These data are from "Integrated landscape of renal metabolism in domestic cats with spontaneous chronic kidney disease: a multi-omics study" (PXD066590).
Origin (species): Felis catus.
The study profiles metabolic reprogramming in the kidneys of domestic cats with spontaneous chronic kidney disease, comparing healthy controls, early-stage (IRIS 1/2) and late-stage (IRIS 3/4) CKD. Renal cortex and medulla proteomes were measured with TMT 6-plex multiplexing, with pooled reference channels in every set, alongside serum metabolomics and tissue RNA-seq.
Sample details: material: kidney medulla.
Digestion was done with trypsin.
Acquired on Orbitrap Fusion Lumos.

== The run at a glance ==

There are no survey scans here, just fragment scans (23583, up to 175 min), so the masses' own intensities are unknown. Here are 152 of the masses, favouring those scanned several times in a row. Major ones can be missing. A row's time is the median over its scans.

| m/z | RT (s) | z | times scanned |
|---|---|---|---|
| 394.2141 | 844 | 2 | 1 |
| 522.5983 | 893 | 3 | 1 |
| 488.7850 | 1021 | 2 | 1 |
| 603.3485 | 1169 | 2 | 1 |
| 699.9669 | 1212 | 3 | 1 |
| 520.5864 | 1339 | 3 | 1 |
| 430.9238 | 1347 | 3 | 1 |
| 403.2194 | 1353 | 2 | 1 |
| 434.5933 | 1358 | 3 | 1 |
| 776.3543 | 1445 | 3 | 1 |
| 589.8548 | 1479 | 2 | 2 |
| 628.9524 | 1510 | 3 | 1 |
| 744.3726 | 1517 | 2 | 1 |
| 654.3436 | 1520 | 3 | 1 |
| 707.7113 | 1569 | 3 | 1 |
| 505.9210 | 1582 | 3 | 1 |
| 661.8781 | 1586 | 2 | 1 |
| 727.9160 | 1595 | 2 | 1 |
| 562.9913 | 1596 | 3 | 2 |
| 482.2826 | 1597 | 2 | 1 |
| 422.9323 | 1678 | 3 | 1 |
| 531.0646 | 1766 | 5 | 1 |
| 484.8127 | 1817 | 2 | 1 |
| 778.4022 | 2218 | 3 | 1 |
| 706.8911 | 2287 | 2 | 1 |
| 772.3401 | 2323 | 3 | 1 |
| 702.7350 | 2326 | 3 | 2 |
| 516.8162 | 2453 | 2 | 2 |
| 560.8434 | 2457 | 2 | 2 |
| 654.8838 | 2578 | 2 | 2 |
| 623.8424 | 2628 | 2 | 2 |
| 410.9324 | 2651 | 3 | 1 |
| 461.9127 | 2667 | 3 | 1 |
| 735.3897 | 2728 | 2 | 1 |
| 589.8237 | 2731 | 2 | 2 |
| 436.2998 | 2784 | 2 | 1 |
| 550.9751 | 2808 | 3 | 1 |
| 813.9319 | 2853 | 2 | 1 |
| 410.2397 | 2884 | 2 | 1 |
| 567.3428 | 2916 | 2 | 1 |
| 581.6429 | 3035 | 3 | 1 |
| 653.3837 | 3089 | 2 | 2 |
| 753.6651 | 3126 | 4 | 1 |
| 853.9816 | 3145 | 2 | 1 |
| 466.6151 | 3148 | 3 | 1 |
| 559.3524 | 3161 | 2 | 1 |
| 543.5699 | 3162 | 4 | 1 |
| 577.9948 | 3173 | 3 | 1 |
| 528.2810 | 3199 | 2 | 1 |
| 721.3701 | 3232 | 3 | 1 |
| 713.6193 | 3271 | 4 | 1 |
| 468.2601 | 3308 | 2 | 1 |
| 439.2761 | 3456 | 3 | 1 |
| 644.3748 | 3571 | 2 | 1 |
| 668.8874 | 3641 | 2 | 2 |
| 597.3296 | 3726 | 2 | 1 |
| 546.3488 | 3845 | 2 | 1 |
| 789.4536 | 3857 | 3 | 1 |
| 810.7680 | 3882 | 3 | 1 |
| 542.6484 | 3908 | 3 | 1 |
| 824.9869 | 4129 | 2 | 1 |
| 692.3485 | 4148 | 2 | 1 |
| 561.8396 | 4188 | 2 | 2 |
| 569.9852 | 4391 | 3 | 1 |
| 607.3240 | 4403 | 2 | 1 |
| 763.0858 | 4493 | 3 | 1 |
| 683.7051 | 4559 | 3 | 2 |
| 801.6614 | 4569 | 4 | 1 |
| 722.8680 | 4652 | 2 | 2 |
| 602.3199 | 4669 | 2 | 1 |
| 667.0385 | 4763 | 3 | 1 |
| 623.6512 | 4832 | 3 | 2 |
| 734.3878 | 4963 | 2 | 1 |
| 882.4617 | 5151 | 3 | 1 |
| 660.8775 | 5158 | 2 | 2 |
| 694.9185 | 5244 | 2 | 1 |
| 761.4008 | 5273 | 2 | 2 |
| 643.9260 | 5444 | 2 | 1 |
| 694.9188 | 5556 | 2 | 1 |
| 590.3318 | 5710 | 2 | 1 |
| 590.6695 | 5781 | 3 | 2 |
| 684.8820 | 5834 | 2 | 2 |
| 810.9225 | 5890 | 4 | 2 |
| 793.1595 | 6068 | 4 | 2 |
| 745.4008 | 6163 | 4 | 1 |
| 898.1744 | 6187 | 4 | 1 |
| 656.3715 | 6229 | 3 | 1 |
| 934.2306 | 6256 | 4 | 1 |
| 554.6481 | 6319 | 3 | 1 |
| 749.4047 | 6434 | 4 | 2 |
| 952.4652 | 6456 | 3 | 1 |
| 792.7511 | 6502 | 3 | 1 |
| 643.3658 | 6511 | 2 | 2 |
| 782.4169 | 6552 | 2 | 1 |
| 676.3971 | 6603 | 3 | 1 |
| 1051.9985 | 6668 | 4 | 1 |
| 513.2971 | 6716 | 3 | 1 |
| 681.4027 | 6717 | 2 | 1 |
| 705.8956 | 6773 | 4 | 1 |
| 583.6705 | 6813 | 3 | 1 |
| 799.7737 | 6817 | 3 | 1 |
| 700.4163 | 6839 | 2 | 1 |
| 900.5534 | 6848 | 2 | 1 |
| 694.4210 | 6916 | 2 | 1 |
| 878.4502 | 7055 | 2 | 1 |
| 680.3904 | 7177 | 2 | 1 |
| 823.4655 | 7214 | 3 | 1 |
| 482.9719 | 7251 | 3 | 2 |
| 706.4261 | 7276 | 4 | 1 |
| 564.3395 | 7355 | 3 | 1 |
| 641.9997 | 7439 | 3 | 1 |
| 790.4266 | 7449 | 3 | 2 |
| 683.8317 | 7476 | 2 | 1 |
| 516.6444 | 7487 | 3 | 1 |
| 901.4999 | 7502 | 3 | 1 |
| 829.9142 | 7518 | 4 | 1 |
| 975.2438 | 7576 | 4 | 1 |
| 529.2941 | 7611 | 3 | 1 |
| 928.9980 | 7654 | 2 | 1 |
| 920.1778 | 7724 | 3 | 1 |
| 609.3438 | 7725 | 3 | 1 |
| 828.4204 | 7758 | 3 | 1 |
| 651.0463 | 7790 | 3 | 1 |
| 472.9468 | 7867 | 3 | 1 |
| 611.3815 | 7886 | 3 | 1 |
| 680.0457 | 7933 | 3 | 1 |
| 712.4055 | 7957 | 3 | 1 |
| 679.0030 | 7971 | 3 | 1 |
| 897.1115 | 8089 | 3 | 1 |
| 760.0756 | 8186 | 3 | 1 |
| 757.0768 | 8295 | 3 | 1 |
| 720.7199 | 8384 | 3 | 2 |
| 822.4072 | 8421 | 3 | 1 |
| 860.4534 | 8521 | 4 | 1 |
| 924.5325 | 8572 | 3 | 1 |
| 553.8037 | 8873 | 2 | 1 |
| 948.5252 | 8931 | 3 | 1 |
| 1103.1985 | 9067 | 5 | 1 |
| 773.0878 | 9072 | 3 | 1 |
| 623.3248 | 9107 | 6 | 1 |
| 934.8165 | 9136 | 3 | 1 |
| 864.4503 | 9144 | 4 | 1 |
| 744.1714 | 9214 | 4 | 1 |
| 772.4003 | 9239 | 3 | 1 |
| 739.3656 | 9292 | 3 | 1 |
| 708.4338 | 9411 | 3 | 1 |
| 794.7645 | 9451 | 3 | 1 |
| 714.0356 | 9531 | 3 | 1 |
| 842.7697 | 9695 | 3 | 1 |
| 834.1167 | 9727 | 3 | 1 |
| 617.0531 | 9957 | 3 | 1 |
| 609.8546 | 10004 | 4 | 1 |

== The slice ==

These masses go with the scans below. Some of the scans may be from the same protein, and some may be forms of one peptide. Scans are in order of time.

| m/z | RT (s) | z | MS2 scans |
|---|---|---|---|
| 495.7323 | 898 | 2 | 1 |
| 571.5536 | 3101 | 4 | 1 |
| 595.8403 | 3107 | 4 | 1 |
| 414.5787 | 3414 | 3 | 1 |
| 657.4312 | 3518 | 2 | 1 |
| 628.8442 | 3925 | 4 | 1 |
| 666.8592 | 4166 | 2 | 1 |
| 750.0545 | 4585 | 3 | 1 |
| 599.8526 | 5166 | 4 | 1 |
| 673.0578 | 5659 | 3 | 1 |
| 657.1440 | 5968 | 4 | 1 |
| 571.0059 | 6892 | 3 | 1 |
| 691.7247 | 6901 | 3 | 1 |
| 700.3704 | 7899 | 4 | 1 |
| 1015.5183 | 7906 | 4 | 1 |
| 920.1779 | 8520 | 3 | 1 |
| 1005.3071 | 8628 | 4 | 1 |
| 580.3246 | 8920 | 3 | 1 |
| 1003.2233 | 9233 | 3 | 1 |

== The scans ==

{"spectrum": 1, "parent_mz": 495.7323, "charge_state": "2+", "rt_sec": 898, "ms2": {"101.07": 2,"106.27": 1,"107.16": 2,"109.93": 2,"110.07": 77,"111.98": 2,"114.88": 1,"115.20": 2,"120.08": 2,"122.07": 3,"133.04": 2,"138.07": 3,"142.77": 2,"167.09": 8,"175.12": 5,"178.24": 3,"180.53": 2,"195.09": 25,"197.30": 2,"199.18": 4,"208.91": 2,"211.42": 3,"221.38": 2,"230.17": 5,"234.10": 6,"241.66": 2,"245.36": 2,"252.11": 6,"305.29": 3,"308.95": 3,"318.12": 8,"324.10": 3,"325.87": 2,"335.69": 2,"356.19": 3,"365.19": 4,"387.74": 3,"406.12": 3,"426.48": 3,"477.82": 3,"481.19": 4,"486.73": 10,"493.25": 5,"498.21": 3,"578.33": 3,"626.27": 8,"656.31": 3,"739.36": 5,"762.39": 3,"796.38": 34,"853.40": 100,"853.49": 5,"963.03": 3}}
Rank 1: HGGLQYC[+57.0215]R
Certainty: 0.99
Not ruled out: none found
From: Prostaglandin E synthase (PTGES, A0ABI8AFA0)
Peaks accounted for: y1 = 175.12 | y3 = 498.21 | y4 = 626.27 | y5 = 739.36 | y6 = 796.38 | y7 = 853.40 | b2 = 195.09 | b3 = 252.11 | b4 = 365.19 | b5 = 493.25 | b6 = 656.31 | y2-NH3 = 318.12 | y3-NH3 = 481.19 | b3-H2O = 234.10 | a2 = 167.09 | p-H2O++ = 486.73 | int YC[+57.0215] = 324.10 | int GGLQ = 356.19 | immonium Q = 101.07 | immonium H = 110.07 | immonium C(cam) = 133.04

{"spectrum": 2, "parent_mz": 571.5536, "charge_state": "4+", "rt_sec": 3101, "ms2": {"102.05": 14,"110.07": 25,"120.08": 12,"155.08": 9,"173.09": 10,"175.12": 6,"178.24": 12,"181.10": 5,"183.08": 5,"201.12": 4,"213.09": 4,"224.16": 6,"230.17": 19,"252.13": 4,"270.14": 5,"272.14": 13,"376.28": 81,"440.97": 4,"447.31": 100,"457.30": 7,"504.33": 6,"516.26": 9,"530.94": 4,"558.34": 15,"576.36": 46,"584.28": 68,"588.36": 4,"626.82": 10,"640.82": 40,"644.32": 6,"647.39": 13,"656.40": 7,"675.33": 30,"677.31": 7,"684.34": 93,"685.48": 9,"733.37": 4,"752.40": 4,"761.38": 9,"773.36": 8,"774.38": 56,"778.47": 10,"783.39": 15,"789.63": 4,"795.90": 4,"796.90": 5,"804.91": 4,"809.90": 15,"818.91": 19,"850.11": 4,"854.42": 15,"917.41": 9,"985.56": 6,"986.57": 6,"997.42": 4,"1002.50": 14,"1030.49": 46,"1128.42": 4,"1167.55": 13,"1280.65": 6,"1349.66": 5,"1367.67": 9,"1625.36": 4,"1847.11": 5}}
Rank 1: RDPFQESGLHLSPTAAEAK[+229.1629]
Certainty: 0.99
Not ruled out: none found
From: NHERF family PDZ scaffold protein 2 (NHERF2, A0ABI7W9G7)
Peaks accounted for: y1 = 376.28 | y2 = 447.31 | y2++ = 224.16 | y3 = 576.36 | y4 = 647.39 | b2 = 272.14 | b4 = 516.26 | b5 = 644.32 | b6 = 773.36 | b8 = 917.41 | b9 = 1030.49 | b10 = 1167.55 | b10++ = 584.28 | b11 = 1280.65 | b11++ = 640.82 | b12 = 1367.67 | b12++ = 684.34 | b14++ = 783.39 | b15++ = 818.91 | b16++ = 854.42 | y3-H2O = 558.34 | b12-H2O = 1349.66 | b12-H2O++ = 675.33 | b14-H2O++ = 774.38 | b15-H2O++ = 809.90 | a9 = 1002.50 | int TA-H2O = 155.08 | int TA = 173.09 | int LS = 201.12 | int DP = 213.09 | int PTA-H2O = 252.13 | int PTA = 270.14 | immonium E = 102.05 | immonium H = 110.07 | immonium F = 120.08 | intact tag = 230.17

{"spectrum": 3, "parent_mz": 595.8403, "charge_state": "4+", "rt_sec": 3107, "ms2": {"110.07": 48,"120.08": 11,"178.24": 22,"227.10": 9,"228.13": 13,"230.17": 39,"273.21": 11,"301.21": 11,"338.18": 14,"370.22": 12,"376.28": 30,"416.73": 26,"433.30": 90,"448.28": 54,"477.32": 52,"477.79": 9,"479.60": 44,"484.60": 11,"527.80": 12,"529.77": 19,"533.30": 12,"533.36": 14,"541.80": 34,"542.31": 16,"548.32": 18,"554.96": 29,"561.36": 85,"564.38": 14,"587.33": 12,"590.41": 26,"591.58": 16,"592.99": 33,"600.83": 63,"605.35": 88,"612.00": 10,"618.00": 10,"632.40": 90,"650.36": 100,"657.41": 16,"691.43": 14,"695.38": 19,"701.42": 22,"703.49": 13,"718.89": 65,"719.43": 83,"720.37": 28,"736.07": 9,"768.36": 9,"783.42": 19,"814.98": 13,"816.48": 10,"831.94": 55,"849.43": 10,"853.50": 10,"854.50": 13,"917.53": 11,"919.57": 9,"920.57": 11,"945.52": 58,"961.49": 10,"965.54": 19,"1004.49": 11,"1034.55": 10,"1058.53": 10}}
Rank 1: [+229.1629]-AFLASPEHVNRPINGN[+0.9840]GK[+229.1629]
Certainty: 0.80
Not ruled out: [+229.1629]-AFLASPEHVNRPINGNGK[+229.1629] with an M+1 precursor (confidence 0.10)
Either deamidation, or the instrument picked a heavier isotope.
From: glutathione transferase (GSTP1, A0ABI7Z468)
Peaks accounted for (best match): y1 = 376.28 | y2 = 433.30 | y3 = 548.32 | y4 = 605.35 | b1 = 301.21 | b2 = 448.28 | b3 = 561.36 | b4 = 632.40 | b5 = 719.43 | b6 = 816.48 | b7 = 945.52 | b8++ = 541.80 | b11+++ = 484.60 | b5-H2O = 701.42 | a1 = 273.21 | a3 = 533.36 | a5 = 691.43 | a7 = 917.53 | p-NH3++++ = 591.58 | int PE = 227.10 | int IN = 228.13 | int VNR = 370.22 | immonium H = 110.07 | immonium F = 120.08 | intact tag = 230.17

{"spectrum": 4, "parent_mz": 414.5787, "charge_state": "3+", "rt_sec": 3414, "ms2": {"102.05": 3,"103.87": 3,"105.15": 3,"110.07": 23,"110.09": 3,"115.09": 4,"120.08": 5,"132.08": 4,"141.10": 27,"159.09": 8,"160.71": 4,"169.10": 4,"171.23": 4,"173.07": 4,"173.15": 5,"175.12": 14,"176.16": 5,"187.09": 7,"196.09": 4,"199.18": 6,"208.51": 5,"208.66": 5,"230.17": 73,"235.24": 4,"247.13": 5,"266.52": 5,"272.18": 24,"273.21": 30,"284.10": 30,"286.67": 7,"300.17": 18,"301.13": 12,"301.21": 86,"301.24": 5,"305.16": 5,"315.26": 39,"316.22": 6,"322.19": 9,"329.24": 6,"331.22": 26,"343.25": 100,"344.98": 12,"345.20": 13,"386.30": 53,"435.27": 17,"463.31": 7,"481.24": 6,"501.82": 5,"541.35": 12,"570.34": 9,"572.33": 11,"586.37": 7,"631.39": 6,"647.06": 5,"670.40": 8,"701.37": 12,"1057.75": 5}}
Rank 1: [+229.1629]-TPLEHIFR
Certainty: 0.90
Not ruled out: none found
From: Raftlin, lipid raft linker 1 (RFTN1, A0ABI7YLI6)
Peaks accounted for: y1 = 175.12 | y2 = 322.19 | y3 = 435.27 | y4 = 572.33 | y4++ = 286.67 | y5 = 701.37 | b1 = 331.22 | b3 = 541.35 | b4 = 670.40 | y2-NH3 = 305.16 | immonium E = 102.05 | immonium H = 110.07 | immonium F = 120.08 | intact tag = 230.17

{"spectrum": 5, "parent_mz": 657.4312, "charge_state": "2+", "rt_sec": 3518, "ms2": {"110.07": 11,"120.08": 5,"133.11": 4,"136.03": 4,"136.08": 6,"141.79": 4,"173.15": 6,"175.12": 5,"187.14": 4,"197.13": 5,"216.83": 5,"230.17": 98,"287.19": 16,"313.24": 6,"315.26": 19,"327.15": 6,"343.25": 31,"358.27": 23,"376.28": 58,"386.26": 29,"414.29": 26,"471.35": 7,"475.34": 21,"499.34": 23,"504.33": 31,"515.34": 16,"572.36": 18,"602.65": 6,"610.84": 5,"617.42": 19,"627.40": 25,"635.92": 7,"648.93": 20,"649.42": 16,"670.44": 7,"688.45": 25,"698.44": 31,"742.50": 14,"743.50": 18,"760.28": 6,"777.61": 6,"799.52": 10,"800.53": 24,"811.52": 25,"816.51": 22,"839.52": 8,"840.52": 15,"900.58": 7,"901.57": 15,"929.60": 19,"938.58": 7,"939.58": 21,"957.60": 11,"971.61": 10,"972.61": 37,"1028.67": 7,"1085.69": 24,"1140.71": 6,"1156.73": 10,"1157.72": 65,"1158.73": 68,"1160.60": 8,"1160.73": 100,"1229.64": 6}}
Rank 1: [+229.1629]-IATGPGIVK[+229.1629]
Certainty: 0.99
Not ruled out: none found
From: Synaptophysin like 1 (SYPL1, A0ABI7XC66)
Peaks accounted for: y1 = 376.28 | y2 = 475.34 | y5 = 742.50 | y6 = 799.52 | y7 = 900.58 | y8 = 971.61 | b1 = 343.25 | b2 = 414.29 | b3 = 515.34 | b4 = 572.36 | b7 = 839.52 | b8 = 938.58 | y1-H2O = 358.27 | a1 = 315.26 | intact tag = 230.17
Another precursor seems to contribute: [+229.1629]-GVIQAIQK[+229.1629], 2+, precursor 657.93. Ions: b2 = 386.26 | b3 = 499.34 | y2 = 504.33 | y3 = 617.42 | b4 = 627.40 | y4 = 688.45 | b5 = 698.44 | b6 = 811.52 | y5 = 816.51 | y6 = 929.60 | b7 = 939.58 | y7 = 1028.67

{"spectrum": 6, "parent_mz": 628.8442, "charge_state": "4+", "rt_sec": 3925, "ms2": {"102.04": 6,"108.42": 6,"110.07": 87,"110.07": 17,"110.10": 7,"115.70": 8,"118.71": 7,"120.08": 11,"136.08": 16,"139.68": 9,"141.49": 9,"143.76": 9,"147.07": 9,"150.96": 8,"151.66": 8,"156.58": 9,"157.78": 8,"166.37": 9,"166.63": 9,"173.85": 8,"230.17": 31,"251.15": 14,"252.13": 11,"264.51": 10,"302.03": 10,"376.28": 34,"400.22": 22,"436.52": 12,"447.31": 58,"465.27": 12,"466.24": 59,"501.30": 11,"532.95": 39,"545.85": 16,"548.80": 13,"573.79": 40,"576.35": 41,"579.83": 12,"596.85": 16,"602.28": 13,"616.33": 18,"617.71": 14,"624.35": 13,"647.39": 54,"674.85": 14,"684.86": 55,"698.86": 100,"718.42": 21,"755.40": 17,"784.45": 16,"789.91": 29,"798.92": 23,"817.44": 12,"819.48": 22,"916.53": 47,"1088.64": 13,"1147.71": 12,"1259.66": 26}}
Against scan 2, this peptide measures about 229.16 Da heavier. Shared peaks include that scan's y1, y2, y3 and y4. Moved by the same mass, divided by the ion's charge: that scan's b2 to 501.30, b9 to 1259.66, b10++ to 698.86, b11++ to 755.40, b12++ to 798.92.
Rank 1: [+229.1629]-RDPFQESGLHLSPTAAEAK[+229.1629]
Certainty: 0.99
Not ruled out: none found
From: NHERF family PDZ scaffold protein 2 (NHERF2, A0ABI7W9G7)
Peaks accounted for: y1 = 376.28 | y2 = 447.31 | y3 = 576.35 | y4 = 647.39 | y5 = 718.42 | y6 = 819.48 | y7 = 916.53 | b2 = 501.30 | b2++ = 251.15 | b8++ = 573.79 | b9 = 1259.66 | b10++ = 698.86 | b10+++ = 466.24 | b11++ = 755.40 | b12++ = 798.92 | b12+++ = 532.95 | b12-H2O++ = 789.91 | immonium H = 110.07 | immonium F = 120.08 | intact tag = 230.17

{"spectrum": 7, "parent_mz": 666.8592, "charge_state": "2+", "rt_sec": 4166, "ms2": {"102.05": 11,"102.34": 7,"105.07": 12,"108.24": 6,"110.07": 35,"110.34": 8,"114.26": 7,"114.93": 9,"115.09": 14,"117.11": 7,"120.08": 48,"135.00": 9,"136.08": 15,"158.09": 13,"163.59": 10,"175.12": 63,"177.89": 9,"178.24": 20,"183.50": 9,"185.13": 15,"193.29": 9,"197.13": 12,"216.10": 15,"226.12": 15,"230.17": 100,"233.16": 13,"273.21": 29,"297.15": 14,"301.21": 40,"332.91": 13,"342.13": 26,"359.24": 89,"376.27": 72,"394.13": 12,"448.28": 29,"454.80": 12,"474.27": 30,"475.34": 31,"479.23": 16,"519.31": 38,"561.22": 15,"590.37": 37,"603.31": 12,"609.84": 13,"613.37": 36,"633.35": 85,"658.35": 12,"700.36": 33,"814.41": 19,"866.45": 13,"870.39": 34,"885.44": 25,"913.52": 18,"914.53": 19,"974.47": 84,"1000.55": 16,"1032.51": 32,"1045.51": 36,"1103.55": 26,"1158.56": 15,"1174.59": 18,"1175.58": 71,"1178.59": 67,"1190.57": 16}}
Rank 1: [+229.1629]-AFANPEDALR
Certainty: 0.99
Not ruled out: none found
From: Prostaglandin E synthase (PTGES, A0ABI8AFA0)
Peaks accounted for: y1 = 175.12 | y3 = 359.24 | y4 = 474.27 | y5 = 603.31 | y6 = 700.36 | y7 = 814.41 | y8 = 885.44 | y9 = 1032.51 | b1 = 301.21 | b2 = 448.28 | b3 = 519.31 | b4 = 633.35 | b7 = 974.47 | b8 = 1045.51 | y1-NH3 = 158.09 | a1 = 273.21 | p-NH3++ = 658.35 | int AL = 185.13 | int PED = 342.13 | immonium E = 102.05 | immonium F = 120.08 | intact tag = 230.17

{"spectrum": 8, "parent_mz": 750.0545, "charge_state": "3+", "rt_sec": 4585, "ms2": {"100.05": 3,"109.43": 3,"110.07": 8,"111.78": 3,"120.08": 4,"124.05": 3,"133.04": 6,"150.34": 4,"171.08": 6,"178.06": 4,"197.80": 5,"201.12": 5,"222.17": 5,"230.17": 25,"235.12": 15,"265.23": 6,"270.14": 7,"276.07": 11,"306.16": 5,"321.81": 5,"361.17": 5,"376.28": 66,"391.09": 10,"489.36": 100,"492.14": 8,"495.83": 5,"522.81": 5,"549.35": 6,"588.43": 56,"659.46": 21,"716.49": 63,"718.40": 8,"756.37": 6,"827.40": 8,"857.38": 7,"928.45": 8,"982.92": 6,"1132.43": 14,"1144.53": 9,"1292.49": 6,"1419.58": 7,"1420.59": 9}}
Rank 1: STVPHAYATTDC[+57.0215]DLGAVLK[+229.1629]
Certainty: 0.99
Not ruled out: none found
From: Dihydrolipoamide acetyltransferase component of pyruvate dehydrogenase complex (PDHX, A0ABI7YLK9)
Peaks accounted for: y1 = 376.28 | y2 = 489.36 | y3 = 588.43 | y4 = 659.46 | y5 = 716.49 | b7 = 756.37 | b8 = 827.40 | b9 = 928.45 | b11 = 1144.53 | b13 = 1419.58 | b2-H2O = 171.08 | b3-H2O = 270.14 | int TV = 201.12 | int PH = 235.12 | int DC[+57.0215] = 276.07 | int PHA = 306.16 | int DC[+57.0215]D = 391.09 | int TDC[+57.0215]D = 492.14 | immonium H = 110.07 | immonium C(cam) = 133.04 | intact tag = 230.17 | b13 isotope = 1420.59

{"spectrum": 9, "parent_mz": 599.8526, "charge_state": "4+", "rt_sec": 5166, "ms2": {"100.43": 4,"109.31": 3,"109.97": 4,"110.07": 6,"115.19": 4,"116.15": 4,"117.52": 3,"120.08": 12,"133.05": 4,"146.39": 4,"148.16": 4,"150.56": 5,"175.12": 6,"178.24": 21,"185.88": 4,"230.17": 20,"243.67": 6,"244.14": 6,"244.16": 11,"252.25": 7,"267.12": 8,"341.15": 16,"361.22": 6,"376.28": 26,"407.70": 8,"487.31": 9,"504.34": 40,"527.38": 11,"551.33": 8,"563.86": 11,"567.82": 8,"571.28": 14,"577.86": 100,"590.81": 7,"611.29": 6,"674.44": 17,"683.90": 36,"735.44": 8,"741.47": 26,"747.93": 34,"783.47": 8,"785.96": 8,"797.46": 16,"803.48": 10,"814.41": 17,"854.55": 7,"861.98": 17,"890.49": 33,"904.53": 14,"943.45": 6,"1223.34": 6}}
Rank 1: RDAIDLIK[+229.1629]PDQVEGIQK[+229.1629]
Certainty: 0.99
Not ruled out: none found
From: Ribosome receptor lysine/proline rich domain-containing protein (KTN1, A0ABI7YUY1)
Peaks accounted for: y1 = 376.28 | y2 = 504.34 | y4 = 674.44 | y5 = 803.48 | b5 = 571.28 | b7 = 797.46 | b8++ = 577.86 | b10++ = 683.90 | b11++ = 747.93 | b13++ = 861.98 | b14++ = 890.49 | y2-NH3 = 487.31 | y2-NH3++ = 244.16 | a2 = 244.14 | int PDQ = 341.15 | intact tag = 230.17

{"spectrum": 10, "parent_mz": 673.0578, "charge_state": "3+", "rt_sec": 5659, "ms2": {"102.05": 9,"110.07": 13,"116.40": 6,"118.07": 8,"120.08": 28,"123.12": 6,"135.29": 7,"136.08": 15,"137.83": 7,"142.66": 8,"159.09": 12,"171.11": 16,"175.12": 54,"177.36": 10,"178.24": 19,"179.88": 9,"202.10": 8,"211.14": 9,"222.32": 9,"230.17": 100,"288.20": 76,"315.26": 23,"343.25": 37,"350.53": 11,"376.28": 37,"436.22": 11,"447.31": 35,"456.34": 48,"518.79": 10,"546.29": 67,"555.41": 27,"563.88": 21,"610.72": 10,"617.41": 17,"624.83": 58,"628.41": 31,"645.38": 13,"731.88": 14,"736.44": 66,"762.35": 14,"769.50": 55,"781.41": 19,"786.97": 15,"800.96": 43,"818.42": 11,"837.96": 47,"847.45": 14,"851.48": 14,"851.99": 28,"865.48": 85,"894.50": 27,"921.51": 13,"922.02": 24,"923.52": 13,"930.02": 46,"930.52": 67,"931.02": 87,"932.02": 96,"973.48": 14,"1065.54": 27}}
Rank 1: [+229.1629]-LLVVDK[+229.1629]ETDEELR
Certainty: 0.99
Not ruled out: none found
From: NHERF family PDZ scaffold protein 2 (NHERF2, A0ABI7W9G7)
Peaks accounted for: y1 = 175.12 | y2 = 288.20 | y4 = 546.29 | y6 = 762.35 | y8++ = 624.83 | y10++ = 731.88 | y11++ = 781.41 | y12++ = 837.96 | b1 = 343.25 | b2 = 456.34 | b3 = 555.41 | b5 = 769.50 | b6++ = 563.88 | b7++ = 628.41 | b9++ = 736.44 | b10++ = 800.96 | b11++ = 865.48 | b12++ = 922.02 | a1 = 315.26 | immonium E = 102.05 | intact tag = 230.17

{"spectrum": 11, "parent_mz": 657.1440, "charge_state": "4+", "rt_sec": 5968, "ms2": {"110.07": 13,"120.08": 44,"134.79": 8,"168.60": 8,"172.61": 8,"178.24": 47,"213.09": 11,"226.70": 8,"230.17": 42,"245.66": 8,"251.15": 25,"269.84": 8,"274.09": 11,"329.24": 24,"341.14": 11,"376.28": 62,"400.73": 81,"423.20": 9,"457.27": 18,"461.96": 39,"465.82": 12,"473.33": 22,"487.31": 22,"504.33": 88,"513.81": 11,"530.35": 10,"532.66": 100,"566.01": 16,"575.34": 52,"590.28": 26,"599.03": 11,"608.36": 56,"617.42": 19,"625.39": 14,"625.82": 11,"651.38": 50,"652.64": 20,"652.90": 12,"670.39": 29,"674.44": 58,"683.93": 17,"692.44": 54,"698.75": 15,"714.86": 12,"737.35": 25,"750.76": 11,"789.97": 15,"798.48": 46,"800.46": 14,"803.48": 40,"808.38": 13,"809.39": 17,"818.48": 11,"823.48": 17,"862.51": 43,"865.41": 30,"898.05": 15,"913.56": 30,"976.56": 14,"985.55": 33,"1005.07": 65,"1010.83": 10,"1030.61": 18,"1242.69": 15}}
Compared with scan 9, the neutral mass is about 229.17 Da heavier. Recurring here: scan 9's y1, y2, y4 and y5. Moved by the same mass, divided by the ion's charge: scan 9's b8++ to 692.44, b10++ to 798.48, b11++ to 862.51, b13++ to 976.56, b14++ to 1005.07.
Rank 1: [+229.1629]-RDAIDLIK[+229.1629]PDQVEGIQK[+229.1629]
Certainty: 0.99
Not ruled out: none found
From: Ribosome receptor lysine/proline rich domain-containing protein (KTN1, A0ABI7YUY1)
Peaks accounted for: y1 = 376.28 | y2 = 504.33 | y3 = 617.42 | y4 = 674.44 | y5 = 803.48 | y7 = 1030.61 | y9 = 1242.69 | y12++ = 913.56 | b2++ = 251.15 | b5++ = 400.73 | b6++ = 457.27 | b7++ = 513.81 | b8++ = 692.44 | b8+++ = 461.96 | b10++ = 798.48 | b10+++ = 532.66 | b11++ = 862.51 | b11+++ = 575.34 | b12+++ = 608.36 | b13++ = 976.56 | b13+++ = 651.38 | b14++ = 1005.07 | b14+++ = 670.39 | b16+++ = 750.76 | y2-NH3 = 487.31 | b8-NH3++ = 683.93 | b10-NH3++ = 789.97 | p-H2O++++ = 652.64 | int PD = 213.09 | int PDQ = 341.14 | intact tag = 230.17 | p-H2O++++ isotope = 652.90

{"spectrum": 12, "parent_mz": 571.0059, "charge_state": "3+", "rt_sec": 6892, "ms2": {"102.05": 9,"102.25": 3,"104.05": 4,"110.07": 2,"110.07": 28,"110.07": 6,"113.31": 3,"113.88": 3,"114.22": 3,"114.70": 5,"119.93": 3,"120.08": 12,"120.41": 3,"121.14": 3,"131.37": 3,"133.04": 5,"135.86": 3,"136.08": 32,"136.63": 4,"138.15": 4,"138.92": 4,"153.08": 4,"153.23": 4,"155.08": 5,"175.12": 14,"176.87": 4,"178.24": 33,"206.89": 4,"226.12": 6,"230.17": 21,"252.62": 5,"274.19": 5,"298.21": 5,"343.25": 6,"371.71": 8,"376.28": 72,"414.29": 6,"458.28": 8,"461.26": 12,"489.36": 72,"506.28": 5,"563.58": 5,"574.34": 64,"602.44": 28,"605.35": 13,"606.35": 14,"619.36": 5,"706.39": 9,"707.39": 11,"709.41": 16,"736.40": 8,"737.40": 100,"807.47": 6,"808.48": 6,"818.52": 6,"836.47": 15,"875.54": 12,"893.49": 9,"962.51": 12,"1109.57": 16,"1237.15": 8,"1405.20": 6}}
Rank 1: [+229.1629]-GSSLYVGSELLK[+229.1629]
Certainty: 0.99
Not ruled out: none found
From: Sema domain-containing protein (UBA7, A0ABI7ZKW7)
Peaks accounted for: y1 = 376.28 | y2 = 489.36 | y3 = 602.44 | y5 = 818.52 | y6 = 875.54 | b3 = 461.26 | b4 = 574.34 | b5 = 737.40 | b6 = 836.47 | b7 = 893.49 | b9 = 1109.57 | b8-H2O = 962.51 | a5 = 709.41 | a6 = 808.48 | immonium E = 102.05 | immonium Y = 136.08 | intact tag = 230.17

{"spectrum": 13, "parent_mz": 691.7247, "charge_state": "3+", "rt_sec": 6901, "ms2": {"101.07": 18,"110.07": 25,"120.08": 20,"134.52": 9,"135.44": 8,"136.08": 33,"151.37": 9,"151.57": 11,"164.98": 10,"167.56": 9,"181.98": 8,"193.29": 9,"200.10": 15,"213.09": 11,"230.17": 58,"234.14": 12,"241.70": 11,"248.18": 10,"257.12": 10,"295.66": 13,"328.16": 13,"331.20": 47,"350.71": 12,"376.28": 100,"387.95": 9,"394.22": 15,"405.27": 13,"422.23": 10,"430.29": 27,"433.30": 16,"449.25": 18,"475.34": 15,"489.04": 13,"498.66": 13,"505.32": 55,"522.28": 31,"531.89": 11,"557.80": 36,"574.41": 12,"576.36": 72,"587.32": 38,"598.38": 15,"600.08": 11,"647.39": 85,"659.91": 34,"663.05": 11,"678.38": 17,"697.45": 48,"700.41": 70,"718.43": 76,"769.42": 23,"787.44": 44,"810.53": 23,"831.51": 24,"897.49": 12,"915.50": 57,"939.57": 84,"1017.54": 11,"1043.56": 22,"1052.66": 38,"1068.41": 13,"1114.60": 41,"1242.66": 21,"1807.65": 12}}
Rank 1: [+229.1629]-IEDLSQQAQLAAAEK[+229.1629]
Certainty: 0.99
Not ruled out: none found
From: NAC-A/B domain-containing protein (NACA, A0ABI7X7B7)
Peaks accounted for: y1 = 376.28 | y2 = 505.32 | y3 = 576.36 | y4 = 647.39 | y5 = 718.43 | y6 = 831.51 | b3 = 587.32 | b4 = 700.41 | b5 = 787.44 | b6 = 915.50 | b7 = 1043.56 | b8 = 1114.60 | b9 = 1242.66 | y11-H2O++ = 678.38 | b5-H2O = 769.42 | b6-H2O = 897.49 | int QA = 200.10 | int QQ = 257.12 | int QQA = 328.16 | immonium Q = 101.07 | intact tag = 230.17

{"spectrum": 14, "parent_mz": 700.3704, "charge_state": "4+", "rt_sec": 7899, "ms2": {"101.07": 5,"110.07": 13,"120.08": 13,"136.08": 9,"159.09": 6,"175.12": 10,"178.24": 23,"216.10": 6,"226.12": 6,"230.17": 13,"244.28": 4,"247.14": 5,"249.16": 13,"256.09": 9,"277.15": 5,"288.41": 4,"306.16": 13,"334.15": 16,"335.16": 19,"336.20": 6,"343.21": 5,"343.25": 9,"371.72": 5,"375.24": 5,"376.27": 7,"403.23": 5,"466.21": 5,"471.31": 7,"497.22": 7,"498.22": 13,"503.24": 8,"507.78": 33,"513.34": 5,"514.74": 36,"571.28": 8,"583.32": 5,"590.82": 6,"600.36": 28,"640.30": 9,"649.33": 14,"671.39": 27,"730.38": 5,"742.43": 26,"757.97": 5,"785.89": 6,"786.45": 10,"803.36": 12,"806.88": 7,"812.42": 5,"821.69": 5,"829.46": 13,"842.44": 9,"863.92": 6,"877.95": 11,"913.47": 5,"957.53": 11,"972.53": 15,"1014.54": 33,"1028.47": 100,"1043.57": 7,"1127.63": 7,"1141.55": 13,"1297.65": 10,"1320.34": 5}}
Rank 1: [+229.1629]-IQEAASQGLQFVGVIPQYHC[+57.0215]PAR
Certainty: 0.99
Not ruled out: none found
From: Raftlin, lipid raft linker 1 (RFTN1, A0ABI7YLI6)
Peaks accounted for: y1 = 175.12 | y3 = 343.21 | y4 = 503.24 | y5 = 640.30 | y6 = 803.36 | y7++ = 466.21 | y8 = 1028.47 | y8++ = 514.74 | y9 = 1141.55 | y9++ = 571.28 | y11 = 1297.65 | y11++ = 649.33 | b1 = 343.25 | b2 = 471.31 | b3 = 600.36 | b4 = 671.39 | b5 = 742.43 | b6 = 829.46 | b7 = 957.53 | b8 = 1014.54 | b9 = 1127.63 | int SQ = 216.10 | int PQ = 226.12 | int FV = 247.14 | int FVGV = 403.23 | immonium Q = 101.07 | immonium H = 110.07 | immonium F = 120.08 | immonium Y = 136.08 | intact tag = 230.17

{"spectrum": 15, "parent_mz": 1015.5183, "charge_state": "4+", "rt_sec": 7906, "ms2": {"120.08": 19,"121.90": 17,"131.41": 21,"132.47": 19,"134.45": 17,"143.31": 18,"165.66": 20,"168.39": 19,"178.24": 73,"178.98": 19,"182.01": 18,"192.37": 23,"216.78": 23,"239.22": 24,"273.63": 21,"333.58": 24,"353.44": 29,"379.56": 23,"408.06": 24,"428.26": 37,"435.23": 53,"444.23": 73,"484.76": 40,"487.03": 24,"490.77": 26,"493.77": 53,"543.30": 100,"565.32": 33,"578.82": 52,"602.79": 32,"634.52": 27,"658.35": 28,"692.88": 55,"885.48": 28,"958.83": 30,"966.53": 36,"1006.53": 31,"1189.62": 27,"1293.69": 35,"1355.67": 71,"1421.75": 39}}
Rank 1: [+229.1629]-YQHQTVVAIDLAGDETIQGSSLFPGHVQAYEEAVR with an M+1 precursor
Certainty: 0.60
Not ruled out: none found
From: Adenosine deaminase (ADA, A0ABI7YI20), if the peptide is right
Peaks accounted for: y12 = 1355.67 | b3 = 658.35 | b5++ = 444.23 | b6++ = 493.77 | b7++ = 543.30 | b8++ = 578.82 | b10++ = 692.88 | b5-H2O++ = 435.23 | b6-H2O++ = 484.76 | immonium F = 120.08

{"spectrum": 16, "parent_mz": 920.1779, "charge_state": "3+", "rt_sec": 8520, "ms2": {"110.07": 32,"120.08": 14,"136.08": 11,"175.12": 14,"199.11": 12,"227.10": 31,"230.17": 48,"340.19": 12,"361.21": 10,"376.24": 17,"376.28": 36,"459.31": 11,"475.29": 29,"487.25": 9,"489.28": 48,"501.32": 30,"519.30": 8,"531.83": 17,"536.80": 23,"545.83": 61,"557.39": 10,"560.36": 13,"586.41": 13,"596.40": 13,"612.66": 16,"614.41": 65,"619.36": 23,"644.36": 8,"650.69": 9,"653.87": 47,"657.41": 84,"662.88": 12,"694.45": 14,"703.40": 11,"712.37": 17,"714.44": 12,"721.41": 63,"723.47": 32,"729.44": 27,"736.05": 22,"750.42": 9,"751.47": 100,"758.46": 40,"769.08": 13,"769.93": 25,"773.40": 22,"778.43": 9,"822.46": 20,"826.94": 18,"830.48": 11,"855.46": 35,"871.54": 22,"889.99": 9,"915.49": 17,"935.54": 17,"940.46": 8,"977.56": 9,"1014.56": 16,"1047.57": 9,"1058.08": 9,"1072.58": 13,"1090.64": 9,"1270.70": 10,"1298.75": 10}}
Rank 1: [+229.1629]-GITLHPELFSVDNGLLTPTM[+15.9949]K[+229.1629] with an M+1 precursor
Certainty: 0.90
Not ruled out: none found
From: Long-chain-fatty-acid--CoA ligase (ACSL1, A0ABI7X0R7)
Peaks accounted for: y1 = 376.28 | y4 = 721.41 | y4++ = 361.21 | y5 = 822.46 | y6 = 935.54 | b3 = 501.32 | b4 = 614.41 | b5 = 751.47 | b5++ = 376.24 | b7 = 977.56 | b7++ = 489.28 | b8 = 1090.64 | b8++ = 545.83 | b9++ = 619.36 | b10++ = 662.88 | b12++ = 769.93 | b13++ = 826.94 | b14++ = 855.46 | y2-CH4SO = 459.31 | y3-CH4SO = 560.36 | y4-CH4SO = 657.41 | y4-H2O = 703.40 | y5-CH4SO = 758.46 | y6-CH4SO = 871.54 | b4-H2O = 596.40 | b10-H2O++ = 653.87 | a4 = 586.41 | a5 = 723.47 | int TP = 199.11 | int PE = 227.10 | int PEL = 340.19 | int PELF = 487.25 | immonium H = 110.07 | immonium F = 120.08 | intact tag = 230.17

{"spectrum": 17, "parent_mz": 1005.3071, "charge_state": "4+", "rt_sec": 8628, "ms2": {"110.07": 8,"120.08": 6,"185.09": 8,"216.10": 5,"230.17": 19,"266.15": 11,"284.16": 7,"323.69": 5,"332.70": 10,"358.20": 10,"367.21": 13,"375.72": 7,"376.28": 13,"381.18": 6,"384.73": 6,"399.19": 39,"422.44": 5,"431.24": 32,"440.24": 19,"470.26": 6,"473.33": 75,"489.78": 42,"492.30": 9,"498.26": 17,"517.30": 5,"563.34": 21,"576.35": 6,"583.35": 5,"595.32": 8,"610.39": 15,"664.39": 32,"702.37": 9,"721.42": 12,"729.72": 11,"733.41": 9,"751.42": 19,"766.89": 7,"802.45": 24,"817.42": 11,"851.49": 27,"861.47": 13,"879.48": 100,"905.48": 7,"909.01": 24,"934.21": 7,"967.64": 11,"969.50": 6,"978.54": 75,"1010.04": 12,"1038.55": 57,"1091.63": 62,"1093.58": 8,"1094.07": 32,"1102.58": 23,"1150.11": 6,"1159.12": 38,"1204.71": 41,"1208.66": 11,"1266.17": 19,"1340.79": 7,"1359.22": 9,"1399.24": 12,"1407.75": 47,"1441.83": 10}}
Rank 1: [+229.1629]-YVATSQVLLPSVDVLQGSDDFLTC[+57.0215]NVK[+229.1629]HPK[+229.1629]
Certainty: 0.99
Not ruled out: none found
From: Ig-like domain-containing protein (A0ABI7Y275)
Peaks accounted for: y1 = 376.28 | y2 = 473.33 | y3 = 610.39 | y4 = 967.64 | y7 = 1340.79 | y8 = 1441.83 | y8++ = 721.42 | y10++ = 851.49 | y11++ = 909.01 | y13++ = 1010.04 | y14++ = 1038.55 | y15++ = 1102.58 | y16++ = 1159.12 | y17++ = 1208.66 | y18++ = 1266.17 | y20++ = 1359.22 | y21++ = 1407.75 | b2 = 492.30 | b3 = 563.34 | b4 = 664.39 | b5 = 751.42 | b6 = 879.48 | b7 = 978.54 | b8 = 1091.63 | b9 = 1204.71 | y15-H2O++ = 1093.58 | y15-NH3++ = 1094.07 | y16-H2O++ = 1150.11 | y21-NH3++ = 1399.24 | b5-H2O = 733.41 | b6-H2O = 861.47 | int PS = 185.09 | int SQ = 216.10 | int PSV-H2O = 266.15 | int PSV = 284.16 | int PSVD = 399.19 | int PSVDV = 498.26 | immonium H = 110.07 | immonium F = 120.08 | intact tag = 230.17

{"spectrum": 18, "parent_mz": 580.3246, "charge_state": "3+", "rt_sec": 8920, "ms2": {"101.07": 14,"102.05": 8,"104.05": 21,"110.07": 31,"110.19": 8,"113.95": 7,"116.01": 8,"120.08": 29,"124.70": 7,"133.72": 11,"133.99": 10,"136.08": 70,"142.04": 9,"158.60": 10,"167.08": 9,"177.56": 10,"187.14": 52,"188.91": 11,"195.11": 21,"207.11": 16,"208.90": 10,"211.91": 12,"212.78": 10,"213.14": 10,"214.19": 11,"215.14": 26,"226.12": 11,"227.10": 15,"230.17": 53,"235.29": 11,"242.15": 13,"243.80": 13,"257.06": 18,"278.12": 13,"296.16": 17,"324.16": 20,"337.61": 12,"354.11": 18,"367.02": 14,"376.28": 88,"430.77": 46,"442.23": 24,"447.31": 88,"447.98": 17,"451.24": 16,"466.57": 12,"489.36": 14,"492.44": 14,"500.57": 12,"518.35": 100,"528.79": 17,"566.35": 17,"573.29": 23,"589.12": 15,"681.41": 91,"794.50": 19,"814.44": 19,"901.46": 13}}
Rank 1: TLAESALQMLYAAK[+229.1629]
Certainty: 0.99
Not ruled out: none found
From: Talin 2 (TLN2, A0ABI7ZL41)
Peaks accounted for: y1 = 376.28 | y2 = 447.31 | y3 = 518.35 | y4 = 681.41 | y5 = 794.50 | b2 = 215.14 | b6 = 573.29 | b8 = 814.44 | a2 = 187.14 | int LQ = 242.15 | immonium Q = 101.07 | immonium E = 102.05 | immonium M = 104.05 | immonium Y = 136.08 | intact tag = 230.17

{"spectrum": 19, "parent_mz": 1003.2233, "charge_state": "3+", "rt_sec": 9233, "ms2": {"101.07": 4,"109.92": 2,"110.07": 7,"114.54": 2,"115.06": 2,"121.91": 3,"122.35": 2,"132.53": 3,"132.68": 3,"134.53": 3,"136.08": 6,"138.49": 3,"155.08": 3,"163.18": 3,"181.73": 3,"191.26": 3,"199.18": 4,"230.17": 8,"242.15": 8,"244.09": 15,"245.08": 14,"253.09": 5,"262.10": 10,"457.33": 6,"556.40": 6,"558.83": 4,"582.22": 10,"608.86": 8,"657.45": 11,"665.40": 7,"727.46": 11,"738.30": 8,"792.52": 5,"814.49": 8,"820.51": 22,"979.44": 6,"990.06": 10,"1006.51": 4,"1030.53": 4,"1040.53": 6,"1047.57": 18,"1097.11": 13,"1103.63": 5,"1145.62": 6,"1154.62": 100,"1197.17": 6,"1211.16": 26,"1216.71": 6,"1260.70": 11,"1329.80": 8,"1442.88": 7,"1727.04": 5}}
Rank 1: [+229.1629]-KVVTYPGELLLQGVHDDVDIVLLQD
Certainty: 0.65
Not ruled out: K[+229.1629]VVTYPGELLLQGVHDDVDIVLLQD (confidence 0.35)
Too few site-determining ions to place the modification firmly.
From: Costars family protein ABRACL (ABRACL, A0ABI7X2B7)
Peaks accounted for (best match): y2 = 262.10 | b2 = 457.33 | b3 = 556.40 | b4 = 657.45 | b5 = 820.51 | b8 = 1103.63 | b9 = 1216.71 | b9++ = 608.86 | b10 = 1329.80 | b10++ = 665.40 | b11 = 1442.88 | b13++ = 814.49 | b14 = 1727.04 | b16++ = 990.06 | b17++ = 1047.57 | b18++ = 1097.11 | b19++ = 1154.62 | b20++ = 1211.16 | b21++ = 1260.70 | y2-H2O = 244.09 | y2-NH3 = 245.08 | b19-H2O++ = 1145.62 | a5 = 792.52 | int PG = 155.08 | int LQ = 242.15 | int HD = 253.09 | immonium Q = 101.07 | immonium H = 110.07 | immonium Y = 136.08 | intact tag = 230.17

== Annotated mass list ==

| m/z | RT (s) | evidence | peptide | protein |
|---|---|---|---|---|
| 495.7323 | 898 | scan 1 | HGGLQYC[+57.0215]R | PTGES |
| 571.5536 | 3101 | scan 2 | RDPFQESGLHLSPTAAEAK[+229.1629] | NHERF2 |
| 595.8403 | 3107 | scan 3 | [+229.1629]-AFLASPEHVNRPINGN[+0.9840]GK[+229.1629] (uncertain) | GSTP1 |
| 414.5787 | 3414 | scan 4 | [+229.1629]-TPLEHIFR | RFTN1 |
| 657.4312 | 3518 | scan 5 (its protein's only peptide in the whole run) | [+229.1629]-IATGPGIVK[+229.1629] | SYPL1 (rests on one peptide) |
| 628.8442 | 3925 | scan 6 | [+229.1629]-RDPFQESGLHLSPTAAEAK[+229.1629] | NHERF2 |
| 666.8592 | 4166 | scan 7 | [+229.1629]-AFANPEDALR | PTGES |
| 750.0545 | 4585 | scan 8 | STVPHAYATTDC[+57.0215]DLGAVLK[+229.1629] | PDHX |
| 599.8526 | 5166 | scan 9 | RDAIDLIK[+229.1629]PDQVEGIQK[+229.1629] | KTN1 |
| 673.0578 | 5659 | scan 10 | [+229.1629]-LLVVDK[+229.1629]ETDEELR | NHERF2 |
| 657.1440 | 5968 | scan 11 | [+229.1629]-RDAIDLIK[+229.1629]PDQVEGIQK[+229.1629] | KTN1 |
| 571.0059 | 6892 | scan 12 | [+229.1629]-GSSLYVGSELLK[+229.1629] | UBA7 |
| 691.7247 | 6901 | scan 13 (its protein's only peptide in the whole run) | [+229.1629]-IEDLSQQAQLAAAEK[+229.1629] | NACA (rests on one peptide) |
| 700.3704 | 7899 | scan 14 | [+229.1629]-IQEAASQGLQFVGVIPQYHC[+57.0215]PAR | RFTN1 |
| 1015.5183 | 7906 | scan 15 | [+229.1629]-YQHQTVVAIDLAGDETIQGSSLFPGHVQAYEEAVR with an M+1 precursor (uncertain) | ADA, if the peptide is right |
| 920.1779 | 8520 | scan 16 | [+229.1629]-GITLHPELFSVDNGLLTPTM[+15.9949]K[+229.1629] with an M+1 precursor | ACSL1 |
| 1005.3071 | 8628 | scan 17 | [+229.1629]-YVATSQVLLPSVDVLQGSDDFLTC[+57.0215]NVK[+229.1629]HPK[+229.1629] | Ig-like domain-containing protein (A0ABI7Y275) |
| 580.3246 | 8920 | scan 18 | TLAESALQMLYAAK[+229.1629] | TLN2 |
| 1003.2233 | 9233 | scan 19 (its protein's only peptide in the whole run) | [+229.1629]-KVVTYPGELLLQGVHDDVDIVLLQD (site uncertain) | ABRACL (rests on one peptide) |

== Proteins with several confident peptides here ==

- Scans 1 and 7: 2 peptides of Prostaglandin E synthase (PTGES, A0ABI8AFA0). These scans cover residues 155-172 of its 264 residues.
- Scans 2, 6 and 10: 2 peptides of NHERF family PDZ scaffold protein 2 (NHERF2, A0ABI7W9G7). These scans cover residues 208-220 and 416-434 of its 461 residues.
- Scans 4 and 14: 2 peptides of Raftlin, lipid raft linker 1 (RFTN1, A0ABI7YLI6). These scans cover residues 125-132 and 178-200 of its 564 residues.